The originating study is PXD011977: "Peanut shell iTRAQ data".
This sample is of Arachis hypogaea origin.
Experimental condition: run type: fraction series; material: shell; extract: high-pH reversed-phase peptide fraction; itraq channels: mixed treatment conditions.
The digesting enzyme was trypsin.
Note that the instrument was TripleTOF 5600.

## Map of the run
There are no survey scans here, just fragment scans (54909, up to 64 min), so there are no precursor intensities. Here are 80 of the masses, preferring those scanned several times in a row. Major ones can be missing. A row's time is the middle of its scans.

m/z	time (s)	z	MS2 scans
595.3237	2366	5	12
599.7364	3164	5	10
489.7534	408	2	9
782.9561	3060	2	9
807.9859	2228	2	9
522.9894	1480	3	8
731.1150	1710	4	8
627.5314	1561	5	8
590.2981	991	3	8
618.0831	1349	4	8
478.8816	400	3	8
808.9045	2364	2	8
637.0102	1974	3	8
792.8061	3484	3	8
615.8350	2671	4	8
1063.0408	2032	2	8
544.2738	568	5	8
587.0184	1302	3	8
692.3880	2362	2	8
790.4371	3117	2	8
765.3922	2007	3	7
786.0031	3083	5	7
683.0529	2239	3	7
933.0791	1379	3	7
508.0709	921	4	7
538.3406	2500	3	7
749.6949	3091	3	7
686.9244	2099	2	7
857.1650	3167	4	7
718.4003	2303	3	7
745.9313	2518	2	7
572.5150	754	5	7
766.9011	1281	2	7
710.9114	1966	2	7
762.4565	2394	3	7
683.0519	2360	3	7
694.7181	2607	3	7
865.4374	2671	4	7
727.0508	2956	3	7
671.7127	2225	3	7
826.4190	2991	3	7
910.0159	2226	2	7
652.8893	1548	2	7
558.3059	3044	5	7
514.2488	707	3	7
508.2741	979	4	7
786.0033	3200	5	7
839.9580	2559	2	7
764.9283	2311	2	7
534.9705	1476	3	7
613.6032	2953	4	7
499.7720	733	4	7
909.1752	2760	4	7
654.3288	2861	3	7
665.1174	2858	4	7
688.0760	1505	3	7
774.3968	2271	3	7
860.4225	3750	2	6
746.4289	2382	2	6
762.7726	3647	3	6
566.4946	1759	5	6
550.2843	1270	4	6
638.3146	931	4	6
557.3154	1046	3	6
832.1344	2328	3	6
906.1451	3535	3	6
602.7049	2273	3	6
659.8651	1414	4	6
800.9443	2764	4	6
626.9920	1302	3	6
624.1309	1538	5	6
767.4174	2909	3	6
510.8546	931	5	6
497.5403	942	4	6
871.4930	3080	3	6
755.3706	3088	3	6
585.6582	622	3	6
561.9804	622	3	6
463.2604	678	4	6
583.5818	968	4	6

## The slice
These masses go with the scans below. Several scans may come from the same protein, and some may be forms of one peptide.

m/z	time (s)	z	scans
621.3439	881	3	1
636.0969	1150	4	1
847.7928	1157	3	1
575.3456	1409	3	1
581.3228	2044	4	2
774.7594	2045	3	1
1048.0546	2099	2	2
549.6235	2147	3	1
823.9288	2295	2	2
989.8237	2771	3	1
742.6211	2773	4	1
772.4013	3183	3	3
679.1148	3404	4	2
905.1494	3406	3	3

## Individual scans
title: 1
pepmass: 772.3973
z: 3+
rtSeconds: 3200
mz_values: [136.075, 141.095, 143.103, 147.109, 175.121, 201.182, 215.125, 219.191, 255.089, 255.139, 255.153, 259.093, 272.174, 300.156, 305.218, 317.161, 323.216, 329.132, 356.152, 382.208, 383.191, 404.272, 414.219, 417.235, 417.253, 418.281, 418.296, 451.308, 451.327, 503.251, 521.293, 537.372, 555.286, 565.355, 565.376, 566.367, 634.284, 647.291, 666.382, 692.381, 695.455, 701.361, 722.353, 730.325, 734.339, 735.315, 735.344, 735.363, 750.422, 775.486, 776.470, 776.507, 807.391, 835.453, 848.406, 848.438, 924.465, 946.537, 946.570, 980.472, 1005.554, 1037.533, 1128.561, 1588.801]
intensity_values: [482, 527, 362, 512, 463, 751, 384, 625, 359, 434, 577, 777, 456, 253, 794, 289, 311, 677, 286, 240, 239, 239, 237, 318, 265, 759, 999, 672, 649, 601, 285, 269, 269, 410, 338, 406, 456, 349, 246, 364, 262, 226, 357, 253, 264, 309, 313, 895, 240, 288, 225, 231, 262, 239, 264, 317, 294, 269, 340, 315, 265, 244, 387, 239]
Candidates:
* [+304.2054]-LFPLGNFDGAMITMGSSPR - 90%
Assigned peaks:
175.121,y1
272.174,y2
418.296,b1
503.251,y5
537.372,a2
565.355,b2
735.344,y7
848.438,y8
946.570,b6

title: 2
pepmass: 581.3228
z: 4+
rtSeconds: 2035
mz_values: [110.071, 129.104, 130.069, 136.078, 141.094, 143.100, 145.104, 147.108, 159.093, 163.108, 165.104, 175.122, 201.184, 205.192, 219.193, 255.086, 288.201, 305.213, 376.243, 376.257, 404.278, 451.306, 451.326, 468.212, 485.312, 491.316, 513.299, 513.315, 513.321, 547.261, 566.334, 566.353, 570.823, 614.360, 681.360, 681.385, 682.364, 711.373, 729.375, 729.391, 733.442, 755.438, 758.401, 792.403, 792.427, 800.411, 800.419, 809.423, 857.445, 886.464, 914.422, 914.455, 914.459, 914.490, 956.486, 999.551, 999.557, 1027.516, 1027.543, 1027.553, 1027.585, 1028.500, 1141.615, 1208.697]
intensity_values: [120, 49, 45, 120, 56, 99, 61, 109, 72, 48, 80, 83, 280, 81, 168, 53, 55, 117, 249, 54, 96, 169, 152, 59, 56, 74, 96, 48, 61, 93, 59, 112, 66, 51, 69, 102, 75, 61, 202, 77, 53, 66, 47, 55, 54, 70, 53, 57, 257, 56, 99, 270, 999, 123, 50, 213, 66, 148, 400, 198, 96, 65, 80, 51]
Candidates:
* [+304.2054]-AHTDAGGLILLFQDDK[+304.2054] - 95%
Assigned peaks:
110.071,immonium H
305.213,cleaved tag
376.243,b1
451.326,y1
485.312,a2
513.315,b2
566.353,y2
570.823,b9 2+
614.360,b3
681.360,y3
711.373,b4-H2O
729.391,b4
733.442,y10 2+
792.403,y4-NH3
800.419,b5
809.423,y4
857.445,b6
914.459,b7
956.486,y5
999.557,a8
1027.543,b8

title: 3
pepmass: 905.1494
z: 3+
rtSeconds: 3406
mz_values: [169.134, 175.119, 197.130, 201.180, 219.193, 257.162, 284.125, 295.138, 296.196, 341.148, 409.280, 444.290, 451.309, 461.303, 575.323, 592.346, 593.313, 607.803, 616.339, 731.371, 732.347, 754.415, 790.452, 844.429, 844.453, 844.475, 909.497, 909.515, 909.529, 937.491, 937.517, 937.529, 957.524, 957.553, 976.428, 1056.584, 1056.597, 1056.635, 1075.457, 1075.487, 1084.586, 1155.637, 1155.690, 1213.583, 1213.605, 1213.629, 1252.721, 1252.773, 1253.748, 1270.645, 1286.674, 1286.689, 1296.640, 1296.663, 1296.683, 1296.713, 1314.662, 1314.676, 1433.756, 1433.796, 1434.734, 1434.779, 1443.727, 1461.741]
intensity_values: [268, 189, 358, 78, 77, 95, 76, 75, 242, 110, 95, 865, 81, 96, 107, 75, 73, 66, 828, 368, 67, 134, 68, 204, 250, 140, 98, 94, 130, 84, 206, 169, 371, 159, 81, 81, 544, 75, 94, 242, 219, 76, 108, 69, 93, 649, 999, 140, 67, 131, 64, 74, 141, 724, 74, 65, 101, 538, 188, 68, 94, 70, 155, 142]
Candidates:
* [+304.2054]-RMPTFFETFPVVLIDGDGIVR - 99%
Assigned peaks:
175.119,y1
257.162,y2-NH3
296.196,int PVV
409.280,int PVVL
444.290,y4
575.323,b2-NH3
592.346,b2
616.339,y6
731.371,y7
790.452,b4
844.453,y8
909.529,a5
937.517,b5
957.524,y9
1056.597,y10
1084.586,b6
1213.629,b7
1252.721,y12
1286.674,a8
1296.663,b8-H2O
1314.676,b8
1433.756,a9
1443.727,b9-H2O
1461.741,b9

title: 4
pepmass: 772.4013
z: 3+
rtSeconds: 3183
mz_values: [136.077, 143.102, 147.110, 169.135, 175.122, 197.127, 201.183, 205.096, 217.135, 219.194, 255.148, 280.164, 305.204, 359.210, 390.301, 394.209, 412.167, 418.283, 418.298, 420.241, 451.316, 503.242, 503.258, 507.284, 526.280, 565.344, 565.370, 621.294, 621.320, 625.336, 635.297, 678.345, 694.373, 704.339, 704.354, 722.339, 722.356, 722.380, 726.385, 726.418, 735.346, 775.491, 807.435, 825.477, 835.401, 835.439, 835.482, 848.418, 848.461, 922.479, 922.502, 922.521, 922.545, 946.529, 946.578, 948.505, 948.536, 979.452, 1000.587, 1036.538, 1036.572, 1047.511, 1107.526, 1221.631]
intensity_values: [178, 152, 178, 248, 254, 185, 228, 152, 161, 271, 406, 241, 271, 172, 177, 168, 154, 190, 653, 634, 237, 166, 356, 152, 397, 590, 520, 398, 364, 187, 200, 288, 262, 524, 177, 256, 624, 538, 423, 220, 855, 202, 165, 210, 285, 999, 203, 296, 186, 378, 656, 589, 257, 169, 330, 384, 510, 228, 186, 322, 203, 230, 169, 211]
The same precursor as scan 1 and at about the same time. The peaks in common include scan 1's b1, b6, y1, y5, y7 and y8.
Candidates:
* [+304.2054]-LFPLGNFDGAMITMGSSPR - 90%
Assigned peaks:
175.122,y1
255.148,y2-NH3
359.210,y3
390.301,a1
418.298,b1
503.258,y5
565.370,b2
735.346,y7
775.491,b4
848.418,y8
946.578,b6
979.452,y9
1107.526,y11

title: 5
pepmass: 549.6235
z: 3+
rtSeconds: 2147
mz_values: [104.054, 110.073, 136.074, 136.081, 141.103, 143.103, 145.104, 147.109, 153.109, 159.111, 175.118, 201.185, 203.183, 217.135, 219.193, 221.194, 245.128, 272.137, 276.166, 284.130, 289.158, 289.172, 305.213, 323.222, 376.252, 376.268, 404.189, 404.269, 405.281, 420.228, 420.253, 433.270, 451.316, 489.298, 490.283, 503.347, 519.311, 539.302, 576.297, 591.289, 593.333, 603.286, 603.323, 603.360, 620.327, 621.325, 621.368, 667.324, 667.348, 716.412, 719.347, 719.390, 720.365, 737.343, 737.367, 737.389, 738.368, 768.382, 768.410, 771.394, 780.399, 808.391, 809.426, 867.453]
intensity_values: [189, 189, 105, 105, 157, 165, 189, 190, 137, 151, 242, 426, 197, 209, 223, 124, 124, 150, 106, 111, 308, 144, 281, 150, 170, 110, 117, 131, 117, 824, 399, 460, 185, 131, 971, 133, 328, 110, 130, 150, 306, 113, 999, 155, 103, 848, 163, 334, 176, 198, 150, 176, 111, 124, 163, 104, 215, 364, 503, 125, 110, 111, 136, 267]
Candidates:
* [+304.2054]-QGMFVIPFM[+15.9949]TR - 99%
Assigned peaks:
104.054,immonium M
175.118,y1
276.166,y2
305.213,cleaved tag
405.281,a1
433.270,b1
490.283,b2
593.333,a3
603.323,b3-H2O
621.325,b3
667.324,y5
768.410,b4
780.399,y6
867.453,b5

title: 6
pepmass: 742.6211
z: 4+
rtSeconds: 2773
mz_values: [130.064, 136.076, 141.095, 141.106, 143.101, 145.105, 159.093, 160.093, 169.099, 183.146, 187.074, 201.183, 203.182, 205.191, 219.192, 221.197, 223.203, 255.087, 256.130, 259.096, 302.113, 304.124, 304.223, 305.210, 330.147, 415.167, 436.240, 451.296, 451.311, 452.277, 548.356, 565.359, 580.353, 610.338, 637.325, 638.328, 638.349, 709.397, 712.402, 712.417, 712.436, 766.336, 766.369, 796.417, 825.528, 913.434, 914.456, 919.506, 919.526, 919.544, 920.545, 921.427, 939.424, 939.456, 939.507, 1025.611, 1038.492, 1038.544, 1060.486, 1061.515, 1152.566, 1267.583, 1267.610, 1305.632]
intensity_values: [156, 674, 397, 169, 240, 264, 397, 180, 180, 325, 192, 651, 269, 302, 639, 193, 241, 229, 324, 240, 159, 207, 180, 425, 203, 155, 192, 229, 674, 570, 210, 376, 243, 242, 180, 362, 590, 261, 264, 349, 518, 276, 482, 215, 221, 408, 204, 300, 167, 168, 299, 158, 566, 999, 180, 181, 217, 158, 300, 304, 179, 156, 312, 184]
Candidates:
* [+304.2054]-FGEWDVNDPASAEGYTVIFNK[+304.2054] - 99%
Assigned peaks:
136.076,immonium Y
159.093,immonium W
256.130,int PAS
305.210,cleaved tag
451.311,y1
452.277,b1
565.359,y2
610.338,a3
638.349,b3
712.436,y3
825.528,y4
921.427,b5-H2O
939.456,b5
1025.611,y6
1152.566,b7
1267.583,b8
Probable second peptide in the scan: [+304.2054]-MSNEFFMLPLEEK[+304.2054], charge 3, m/z 741.72; its peaks: b3 637.325, y3 709.397, b4 766.369, b5 913.434, y5 919.544

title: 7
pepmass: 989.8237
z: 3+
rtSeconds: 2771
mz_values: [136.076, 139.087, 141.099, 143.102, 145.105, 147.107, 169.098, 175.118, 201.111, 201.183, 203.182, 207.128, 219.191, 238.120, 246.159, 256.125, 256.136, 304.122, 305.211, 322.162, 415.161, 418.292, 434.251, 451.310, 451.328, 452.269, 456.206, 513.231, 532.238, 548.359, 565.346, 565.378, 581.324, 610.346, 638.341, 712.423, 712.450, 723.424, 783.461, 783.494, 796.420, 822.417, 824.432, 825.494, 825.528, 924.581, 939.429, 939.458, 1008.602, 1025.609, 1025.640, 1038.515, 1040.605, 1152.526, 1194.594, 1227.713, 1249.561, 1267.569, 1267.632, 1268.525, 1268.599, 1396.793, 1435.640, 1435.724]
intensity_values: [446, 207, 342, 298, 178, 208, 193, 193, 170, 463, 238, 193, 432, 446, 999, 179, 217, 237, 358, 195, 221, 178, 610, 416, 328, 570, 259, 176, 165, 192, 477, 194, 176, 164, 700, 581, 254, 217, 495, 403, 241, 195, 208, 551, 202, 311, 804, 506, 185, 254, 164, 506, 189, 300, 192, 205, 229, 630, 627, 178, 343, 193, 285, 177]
Same neutral mass as scan 6, at another charge and at about the same time. Shared peaks include that scan's b3, b5, b8, y1, y3 and y4.
Candidates:
* [+304.2054]-FGEWDVNDPASAEGYTVIFNK[+304.2054] - 99%
Assigned peaks:
136.076,immonium Y
305.211,cleaved tag
451.310,y1
456.206,int PASAE
513.231,int PASAEG
610.346,a3
638.341,b3
712.423,y3
824.432,b4
825.528,y4
924.581,y5
939.458,b5
1008.602,y6-NH3
1025.640,y6
1038.515,b6
1227.713,y8-H2O
1249.561,b8-H2O
1267.569,b8

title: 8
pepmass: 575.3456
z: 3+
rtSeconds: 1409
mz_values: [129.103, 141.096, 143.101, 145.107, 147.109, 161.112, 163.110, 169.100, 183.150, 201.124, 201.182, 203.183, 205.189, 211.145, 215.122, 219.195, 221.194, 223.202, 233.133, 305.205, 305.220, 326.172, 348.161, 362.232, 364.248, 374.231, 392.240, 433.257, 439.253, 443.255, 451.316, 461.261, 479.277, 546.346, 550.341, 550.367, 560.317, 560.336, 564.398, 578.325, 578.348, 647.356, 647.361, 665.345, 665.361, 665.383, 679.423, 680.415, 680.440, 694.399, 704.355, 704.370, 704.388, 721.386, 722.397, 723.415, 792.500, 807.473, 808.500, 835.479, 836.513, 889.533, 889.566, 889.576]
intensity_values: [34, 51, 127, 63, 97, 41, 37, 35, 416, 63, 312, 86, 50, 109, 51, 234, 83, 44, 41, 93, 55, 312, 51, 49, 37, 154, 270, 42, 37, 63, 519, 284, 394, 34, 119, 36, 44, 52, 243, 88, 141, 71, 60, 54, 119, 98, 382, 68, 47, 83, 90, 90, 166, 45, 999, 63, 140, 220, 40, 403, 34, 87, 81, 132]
Candidates:
* [+304.2054]-SSVSGLPIDLK[+304.2054] - 99%
Assigned peaks:
183.150,int LP-CO
211.145,int LP
326.172,int PID
364.248,a1
392.240,b1
439.253,int LPID
451.316,y1
461.261,b2-H2O
479.277,b2
550.341,a3
560.336,b3-H2O
564.398,y2
578.348,b3
647.361,b4-H2O
665.383,b4
679.423,y3
694.399,a5
704.388,b5-H2O
722.397,b5
792.500,y4
835.479,b6
889.566,y5

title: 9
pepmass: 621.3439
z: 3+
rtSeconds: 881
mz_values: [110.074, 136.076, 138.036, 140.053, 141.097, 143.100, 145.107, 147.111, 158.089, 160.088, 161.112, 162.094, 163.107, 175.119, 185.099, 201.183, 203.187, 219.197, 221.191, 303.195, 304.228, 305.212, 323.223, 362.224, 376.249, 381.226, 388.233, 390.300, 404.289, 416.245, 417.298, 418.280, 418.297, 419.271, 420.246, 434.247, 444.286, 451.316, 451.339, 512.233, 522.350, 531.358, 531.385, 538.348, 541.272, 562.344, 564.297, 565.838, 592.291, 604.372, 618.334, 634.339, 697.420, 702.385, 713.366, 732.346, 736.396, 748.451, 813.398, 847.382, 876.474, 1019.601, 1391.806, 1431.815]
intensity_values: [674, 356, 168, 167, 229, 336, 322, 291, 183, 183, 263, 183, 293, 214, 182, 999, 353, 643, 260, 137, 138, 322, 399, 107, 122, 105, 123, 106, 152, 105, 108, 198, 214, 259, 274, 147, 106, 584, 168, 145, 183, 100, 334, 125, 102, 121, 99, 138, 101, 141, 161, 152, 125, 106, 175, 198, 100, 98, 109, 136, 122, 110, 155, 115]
Candidates:
* [+304.2054]-IIPGYGGGM[+15.9949]SSAK[+304.2054] - 90%
Assigned peaks:
136.076,immonium Y
305.212,cleaved tag
390.300,a1
418.297,b1
451.316,y1
522.350,y2
531.385,b2
1019.601,b8

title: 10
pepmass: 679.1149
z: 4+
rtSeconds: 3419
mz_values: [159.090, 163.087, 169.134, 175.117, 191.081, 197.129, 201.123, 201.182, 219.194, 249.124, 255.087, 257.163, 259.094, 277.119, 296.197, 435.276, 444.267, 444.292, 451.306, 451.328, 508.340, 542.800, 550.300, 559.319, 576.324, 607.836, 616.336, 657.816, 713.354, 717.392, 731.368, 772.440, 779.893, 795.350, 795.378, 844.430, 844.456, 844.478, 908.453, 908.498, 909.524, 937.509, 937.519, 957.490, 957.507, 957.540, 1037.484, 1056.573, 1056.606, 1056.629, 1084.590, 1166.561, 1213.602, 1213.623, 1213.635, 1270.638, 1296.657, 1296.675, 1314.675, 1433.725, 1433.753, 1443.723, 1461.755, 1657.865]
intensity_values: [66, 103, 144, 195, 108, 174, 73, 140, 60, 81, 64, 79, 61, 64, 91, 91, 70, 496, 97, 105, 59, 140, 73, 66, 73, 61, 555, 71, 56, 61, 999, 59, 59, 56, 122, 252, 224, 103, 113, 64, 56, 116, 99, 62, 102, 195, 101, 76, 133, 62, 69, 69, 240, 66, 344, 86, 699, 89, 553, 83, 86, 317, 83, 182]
Same neutral mass as scan 3, in a different charge state and at about the same time. The peaks in common include scan 3's b9, y1, y4, y6, y7, y8, y9 and y10.
Candidates:
* [+304.2054]-RMPTFFETFPVVLIDGDGIVR - 99%
Assigned peaks:
169.134,int PV-CO
175.117,y1
197.129,int PV
249.124,int TF
257.163,y2-NH3
277.119,int FE
296.197,int PVV
444.292,y4
542.800,b6 2+
559.319,y5
616.336,y6
713.354,y7-H2O
731.368,y7
772.440,b4-H2O
779.893,b10 2+
844.456,y8
909.524,a5
937.519,b5
957.540,y9
1056.606,y10
1084.590,b6
1213.635,b7
1296.675,b8-H2O
1314.675,b8
1433.753,a9
1443.723,b9-H2O
1461.755,b9
1657.865,b11

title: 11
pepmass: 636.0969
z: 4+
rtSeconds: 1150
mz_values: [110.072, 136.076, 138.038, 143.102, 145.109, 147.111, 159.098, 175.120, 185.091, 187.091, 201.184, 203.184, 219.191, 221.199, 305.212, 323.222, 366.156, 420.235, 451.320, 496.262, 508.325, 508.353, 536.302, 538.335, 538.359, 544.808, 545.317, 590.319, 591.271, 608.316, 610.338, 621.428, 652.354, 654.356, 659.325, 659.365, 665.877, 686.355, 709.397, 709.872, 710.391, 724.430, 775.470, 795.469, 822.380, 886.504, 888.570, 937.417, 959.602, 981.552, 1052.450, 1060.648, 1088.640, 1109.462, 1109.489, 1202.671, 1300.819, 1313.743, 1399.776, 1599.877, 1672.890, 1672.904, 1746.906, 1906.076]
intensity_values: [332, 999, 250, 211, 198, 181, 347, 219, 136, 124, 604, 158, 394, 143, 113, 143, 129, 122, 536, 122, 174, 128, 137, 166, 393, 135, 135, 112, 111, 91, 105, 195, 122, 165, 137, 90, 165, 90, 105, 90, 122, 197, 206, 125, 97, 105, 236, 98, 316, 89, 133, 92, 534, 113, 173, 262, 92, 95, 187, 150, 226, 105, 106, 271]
Candidates:
* [+304.2054]-RVSAGLAENQSLSEAWSK[+304.2054] - 99%
Assigned peaks:
305.212,cleaved tag
451.320,y1
496.262,y16 4+
536.302,b8-NH3 2+
538.359,y2
665.877,b10 2+
709.397,b11 2+
724.430,y3
775.470,b5
795.469,y4
888.570,b6
959.602,b7
1060.648,a8
1088.640,b8
1202.671,b9
1399.776,b11-H2O
1599.877,b13-H2O
1746.906,b14

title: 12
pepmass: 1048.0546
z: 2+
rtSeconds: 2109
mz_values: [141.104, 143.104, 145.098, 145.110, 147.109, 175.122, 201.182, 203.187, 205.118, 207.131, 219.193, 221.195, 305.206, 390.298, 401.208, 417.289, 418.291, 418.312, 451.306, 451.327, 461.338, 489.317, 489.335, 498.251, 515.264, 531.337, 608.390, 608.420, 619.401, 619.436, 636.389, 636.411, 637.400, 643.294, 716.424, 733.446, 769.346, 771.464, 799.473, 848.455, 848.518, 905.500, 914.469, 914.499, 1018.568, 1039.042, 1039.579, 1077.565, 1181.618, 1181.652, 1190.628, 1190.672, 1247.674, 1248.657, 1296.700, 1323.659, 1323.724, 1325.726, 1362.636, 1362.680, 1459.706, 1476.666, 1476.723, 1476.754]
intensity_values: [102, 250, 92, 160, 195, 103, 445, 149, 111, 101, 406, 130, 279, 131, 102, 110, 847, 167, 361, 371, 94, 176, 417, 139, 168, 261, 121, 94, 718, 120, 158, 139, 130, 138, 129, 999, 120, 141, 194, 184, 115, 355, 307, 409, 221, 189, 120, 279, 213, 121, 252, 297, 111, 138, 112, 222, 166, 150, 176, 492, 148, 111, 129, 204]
Candidates:
* [+304.2054]-LAFYDYIGN[+0.9840]NPAK[+304.2054] - 99%
Assigned peaks:
390.298,a1
418.291,b1
461.338,a2
489.335,b2
619.401,y3
636.411,b3
716.424,y4-NH3
733.446,y4
799.473,b4
905.500,y6
914.499,b5
1018.568,y7
1077.565,b6
1181.652,y8
1190.628,b7
1247.674,b8
1362.680,b9
1459.706,b10-NH3
1476.723,b10

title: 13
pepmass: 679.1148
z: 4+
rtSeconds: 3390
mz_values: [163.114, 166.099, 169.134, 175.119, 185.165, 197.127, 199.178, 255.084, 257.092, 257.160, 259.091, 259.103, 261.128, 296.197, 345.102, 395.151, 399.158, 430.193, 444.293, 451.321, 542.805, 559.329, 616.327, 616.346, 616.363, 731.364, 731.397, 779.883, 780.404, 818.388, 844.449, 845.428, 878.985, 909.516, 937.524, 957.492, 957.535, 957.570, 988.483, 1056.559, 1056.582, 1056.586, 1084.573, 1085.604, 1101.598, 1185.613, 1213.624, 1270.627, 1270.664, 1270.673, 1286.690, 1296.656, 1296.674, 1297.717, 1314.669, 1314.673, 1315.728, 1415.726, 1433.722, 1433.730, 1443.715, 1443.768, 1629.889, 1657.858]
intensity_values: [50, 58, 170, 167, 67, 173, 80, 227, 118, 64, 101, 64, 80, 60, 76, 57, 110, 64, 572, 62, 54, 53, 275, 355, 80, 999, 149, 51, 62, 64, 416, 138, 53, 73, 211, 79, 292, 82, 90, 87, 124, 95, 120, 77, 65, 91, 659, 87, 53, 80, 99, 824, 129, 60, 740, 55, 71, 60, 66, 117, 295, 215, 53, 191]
Same precursor as scan 10 and at about the same time. Shared peaks include that scan's y1, y4, y5, y6, y7, y8, y9 and y10.
Candidates:
* [+304.2054]-RMPTFFETFPVVLIDGDGIVR - 99%
Assigned peaks:
169.134,int PV-CO
175.119,y1
197.127,int PV
257.160,y2-NH3
296.197,int PVV
345.102,int DGDG
444.293,y4
542.805,b6 2+
559.329,y5
616.346,y6
731.364,y7
844.449,y8
878.985,b12 2+
937.524,b5
957.535,y9
1056.586,y10
1084.573,b6
1213.624,b7
1286.690,a8
1296.674,b8-H2O
1314.673,b8
1443.715,b9-H2O
1629.889,y15
1657.858,b11

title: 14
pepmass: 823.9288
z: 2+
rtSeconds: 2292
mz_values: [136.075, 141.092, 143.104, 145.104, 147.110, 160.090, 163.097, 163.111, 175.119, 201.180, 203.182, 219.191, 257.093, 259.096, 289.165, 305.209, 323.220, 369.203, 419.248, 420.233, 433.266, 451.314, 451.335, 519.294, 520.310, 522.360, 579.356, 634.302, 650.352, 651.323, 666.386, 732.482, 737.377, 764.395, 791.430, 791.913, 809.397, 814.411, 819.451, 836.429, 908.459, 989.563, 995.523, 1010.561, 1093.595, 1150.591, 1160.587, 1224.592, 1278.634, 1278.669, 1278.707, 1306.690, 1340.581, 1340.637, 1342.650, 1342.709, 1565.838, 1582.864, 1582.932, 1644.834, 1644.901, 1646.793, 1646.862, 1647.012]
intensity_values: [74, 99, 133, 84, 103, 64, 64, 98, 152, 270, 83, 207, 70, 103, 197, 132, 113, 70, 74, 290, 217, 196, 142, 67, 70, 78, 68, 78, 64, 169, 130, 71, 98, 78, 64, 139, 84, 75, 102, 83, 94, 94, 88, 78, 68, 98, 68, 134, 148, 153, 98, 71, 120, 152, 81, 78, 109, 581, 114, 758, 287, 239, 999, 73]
Candidates:
* [+304.2054]-QGM[+15.9949]FVIPFMTR - 90%
Assigned peaks:
175.119,y1
305.209,cleaved tag
433.266,b1
634.302,y5-NH3
651.323,y5
764.395,y6
1010.561,y8
1093.595,b7
1646.862,p

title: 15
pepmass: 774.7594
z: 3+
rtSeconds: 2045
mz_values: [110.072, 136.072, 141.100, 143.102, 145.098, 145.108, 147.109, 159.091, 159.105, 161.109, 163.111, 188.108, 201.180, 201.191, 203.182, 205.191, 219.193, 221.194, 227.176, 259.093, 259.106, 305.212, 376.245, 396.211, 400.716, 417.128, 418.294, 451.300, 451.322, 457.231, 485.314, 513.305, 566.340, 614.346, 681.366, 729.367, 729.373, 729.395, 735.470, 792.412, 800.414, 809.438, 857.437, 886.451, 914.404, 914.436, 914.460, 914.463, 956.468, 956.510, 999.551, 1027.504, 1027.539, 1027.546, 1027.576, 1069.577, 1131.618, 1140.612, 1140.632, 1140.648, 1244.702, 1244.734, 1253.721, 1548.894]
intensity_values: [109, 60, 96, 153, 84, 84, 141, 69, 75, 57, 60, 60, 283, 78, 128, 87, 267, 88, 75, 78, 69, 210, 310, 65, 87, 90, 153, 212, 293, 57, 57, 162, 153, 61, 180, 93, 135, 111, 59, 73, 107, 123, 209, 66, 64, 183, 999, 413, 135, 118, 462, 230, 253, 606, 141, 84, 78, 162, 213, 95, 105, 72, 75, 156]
The same neutral mass as scan 2, at another charge and at about the same time. Shared peaks include scan 2's b5, b6, b7, b8, y1, y2, y3 and y4.
Candidates:
* [+304.2054]-AHTDAGGLILLFQDDK[+304.2054] - 95%
Assigned peaks:
110.072,immonium H
305.212,cleaved tag
376.245,b1
396.211,y4-H2O 2+
400.716,b5 2+
451.322,y1
485.314,a2
513.305,b2
566.340,y2
614.346,b3
681.366,y3
729.373,b4
792.412,y4-NH3
800.414,b5
809.438,y4
857.437,b6
914.463,b7
956.510,y5
999.551,a8
1027.546,b8
1069.577,y6
1140.632,b9
1253.721,b10

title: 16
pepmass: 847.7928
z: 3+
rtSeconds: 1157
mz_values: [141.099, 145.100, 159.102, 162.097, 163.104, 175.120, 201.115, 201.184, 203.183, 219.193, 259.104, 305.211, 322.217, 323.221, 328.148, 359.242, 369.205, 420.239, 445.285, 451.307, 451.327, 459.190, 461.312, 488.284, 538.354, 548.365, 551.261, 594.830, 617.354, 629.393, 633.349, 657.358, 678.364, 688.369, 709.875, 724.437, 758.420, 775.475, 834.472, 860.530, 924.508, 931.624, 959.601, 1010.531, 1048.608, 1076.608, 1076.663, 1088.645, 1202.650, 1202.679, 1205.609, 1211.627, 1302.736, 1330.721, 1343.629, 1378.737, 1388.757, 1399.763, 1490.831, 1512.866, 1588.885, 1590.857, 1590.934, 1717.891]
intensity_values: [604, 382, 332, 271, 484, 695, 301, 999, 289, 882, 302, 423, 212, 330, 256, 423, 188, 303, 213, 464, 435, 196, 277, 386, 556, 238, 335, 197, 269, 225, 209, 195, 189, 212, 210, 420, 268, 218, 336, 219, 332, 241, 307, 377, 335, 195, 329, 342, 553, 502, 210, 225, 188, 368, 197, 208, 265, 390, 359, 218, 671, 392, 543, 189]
The same neutral mass as scan 11, at another charge and at about the same time. The peaks in common include that scan's b5, b7, b8, b9, y1, y2 and y3.
Candidates:
* [+304.2054]-RVSAGLAENQSLSEAWSK[+304.2054] - 99%
Assigned peaks:
451.327,y1
461.312,b1
538.354,y2
629.393,b3-H2O
657.358,b10-NH3 2+
724.437,y3
775.475,b5
924.508,y5
959.601,b7
1088.645,b8
1202.679,b9
1330.721,b10
1399.763,b11-H2O
1512.866,b12-H2O

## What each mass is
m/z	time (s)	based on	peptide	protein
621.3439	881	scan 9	[+304.2054]-IIPGYGGGM[+15.9949]SSAK[+304.2054]	ENR1-2
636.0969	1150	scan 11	[+304.2054]-RVSAGLAENQSLSEAWSK[+304.2054]	psbB
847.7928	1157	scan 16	[+304.2054]-RVSAGLAENQSLSEAWSK[+304.2054]	psbB
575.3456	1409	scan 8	[+304.2054]-SSVSGLPIDLK[+304.2054]	ENR1-2
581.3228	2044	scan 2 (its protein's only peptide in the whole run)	[+304.2054]-AHTDAGGLILLFQDDK[+304.2054]	aminocyclopropanecarboxylate oxidase (A0A445CAG0) (rests on one peptide)
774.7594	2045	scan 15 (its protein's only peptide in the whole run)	[+304.2054]-AHTDAGGLILLFQDDK[+304.2054]	aminocyclopropanecarboxylate oxidase (A0A445CAG0) (rests on one peptide)
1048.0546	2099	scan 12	[+304.2054]-LAFYDYIGN[+0.9840]NPAK[+304.2054]	psbB
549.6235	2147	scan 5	[+304.2054]-QGMFVIPFM[+15.9949]TR	psbB
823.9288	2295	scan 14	[+304.2054]-QGM[+15.9949]FVIPFMTR	psbB
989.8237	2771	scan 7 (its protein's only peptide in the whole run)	[+304.2054]-FGEWDVNDPASAEGYTVIFNK[+304.2054]	RIN4 pathogenic type III effector avirulence factor Avr cleavage site domain-containing protein (A0A444YFK1) (rests on one peptide)
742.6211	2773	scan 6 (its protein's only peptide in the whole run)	[+304.2054]-FGEWDVNDPASAEGYTVIFNK[+304.2054]	RIN4 pathogenic type III effector avirulence factor Avr cleavage site domain-containing protein (A0A444YFK1) (rests on one peptide)
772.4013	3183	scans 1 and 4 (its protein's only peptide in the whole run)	[+304.2054]-LFPLGNFDGAMITMGSSPR	BAHD acyltransferase DCR (A0A445EBJ7) (rests on one peptide)
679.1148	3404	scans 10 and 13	[+304.2054]-RMPTFFETFPVVLIDGDGIVR	psbB
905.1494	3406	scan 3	[+304.2054]-RMPTFFETFPVVLIDGDGIVR	psbB

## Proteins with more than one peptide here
- Scans 3, 5, 10, 11, 12, 13, 14 and 16: 4 peptides of Photosystem II CP47 reaction center protein (psbB, A0A191UJ98). These scans cover residues 58-68, 287-304, 309-321 and 358-378 of its 508 residues.
- Scans 8 and 9: 2 peptides of Enoyl-[acyl-carrier-protein] reductase [NADH], chloroplastic (ENR1-2, D8KXZ7). These scans cover residues 79-89 and 266-278 of its 389 residues.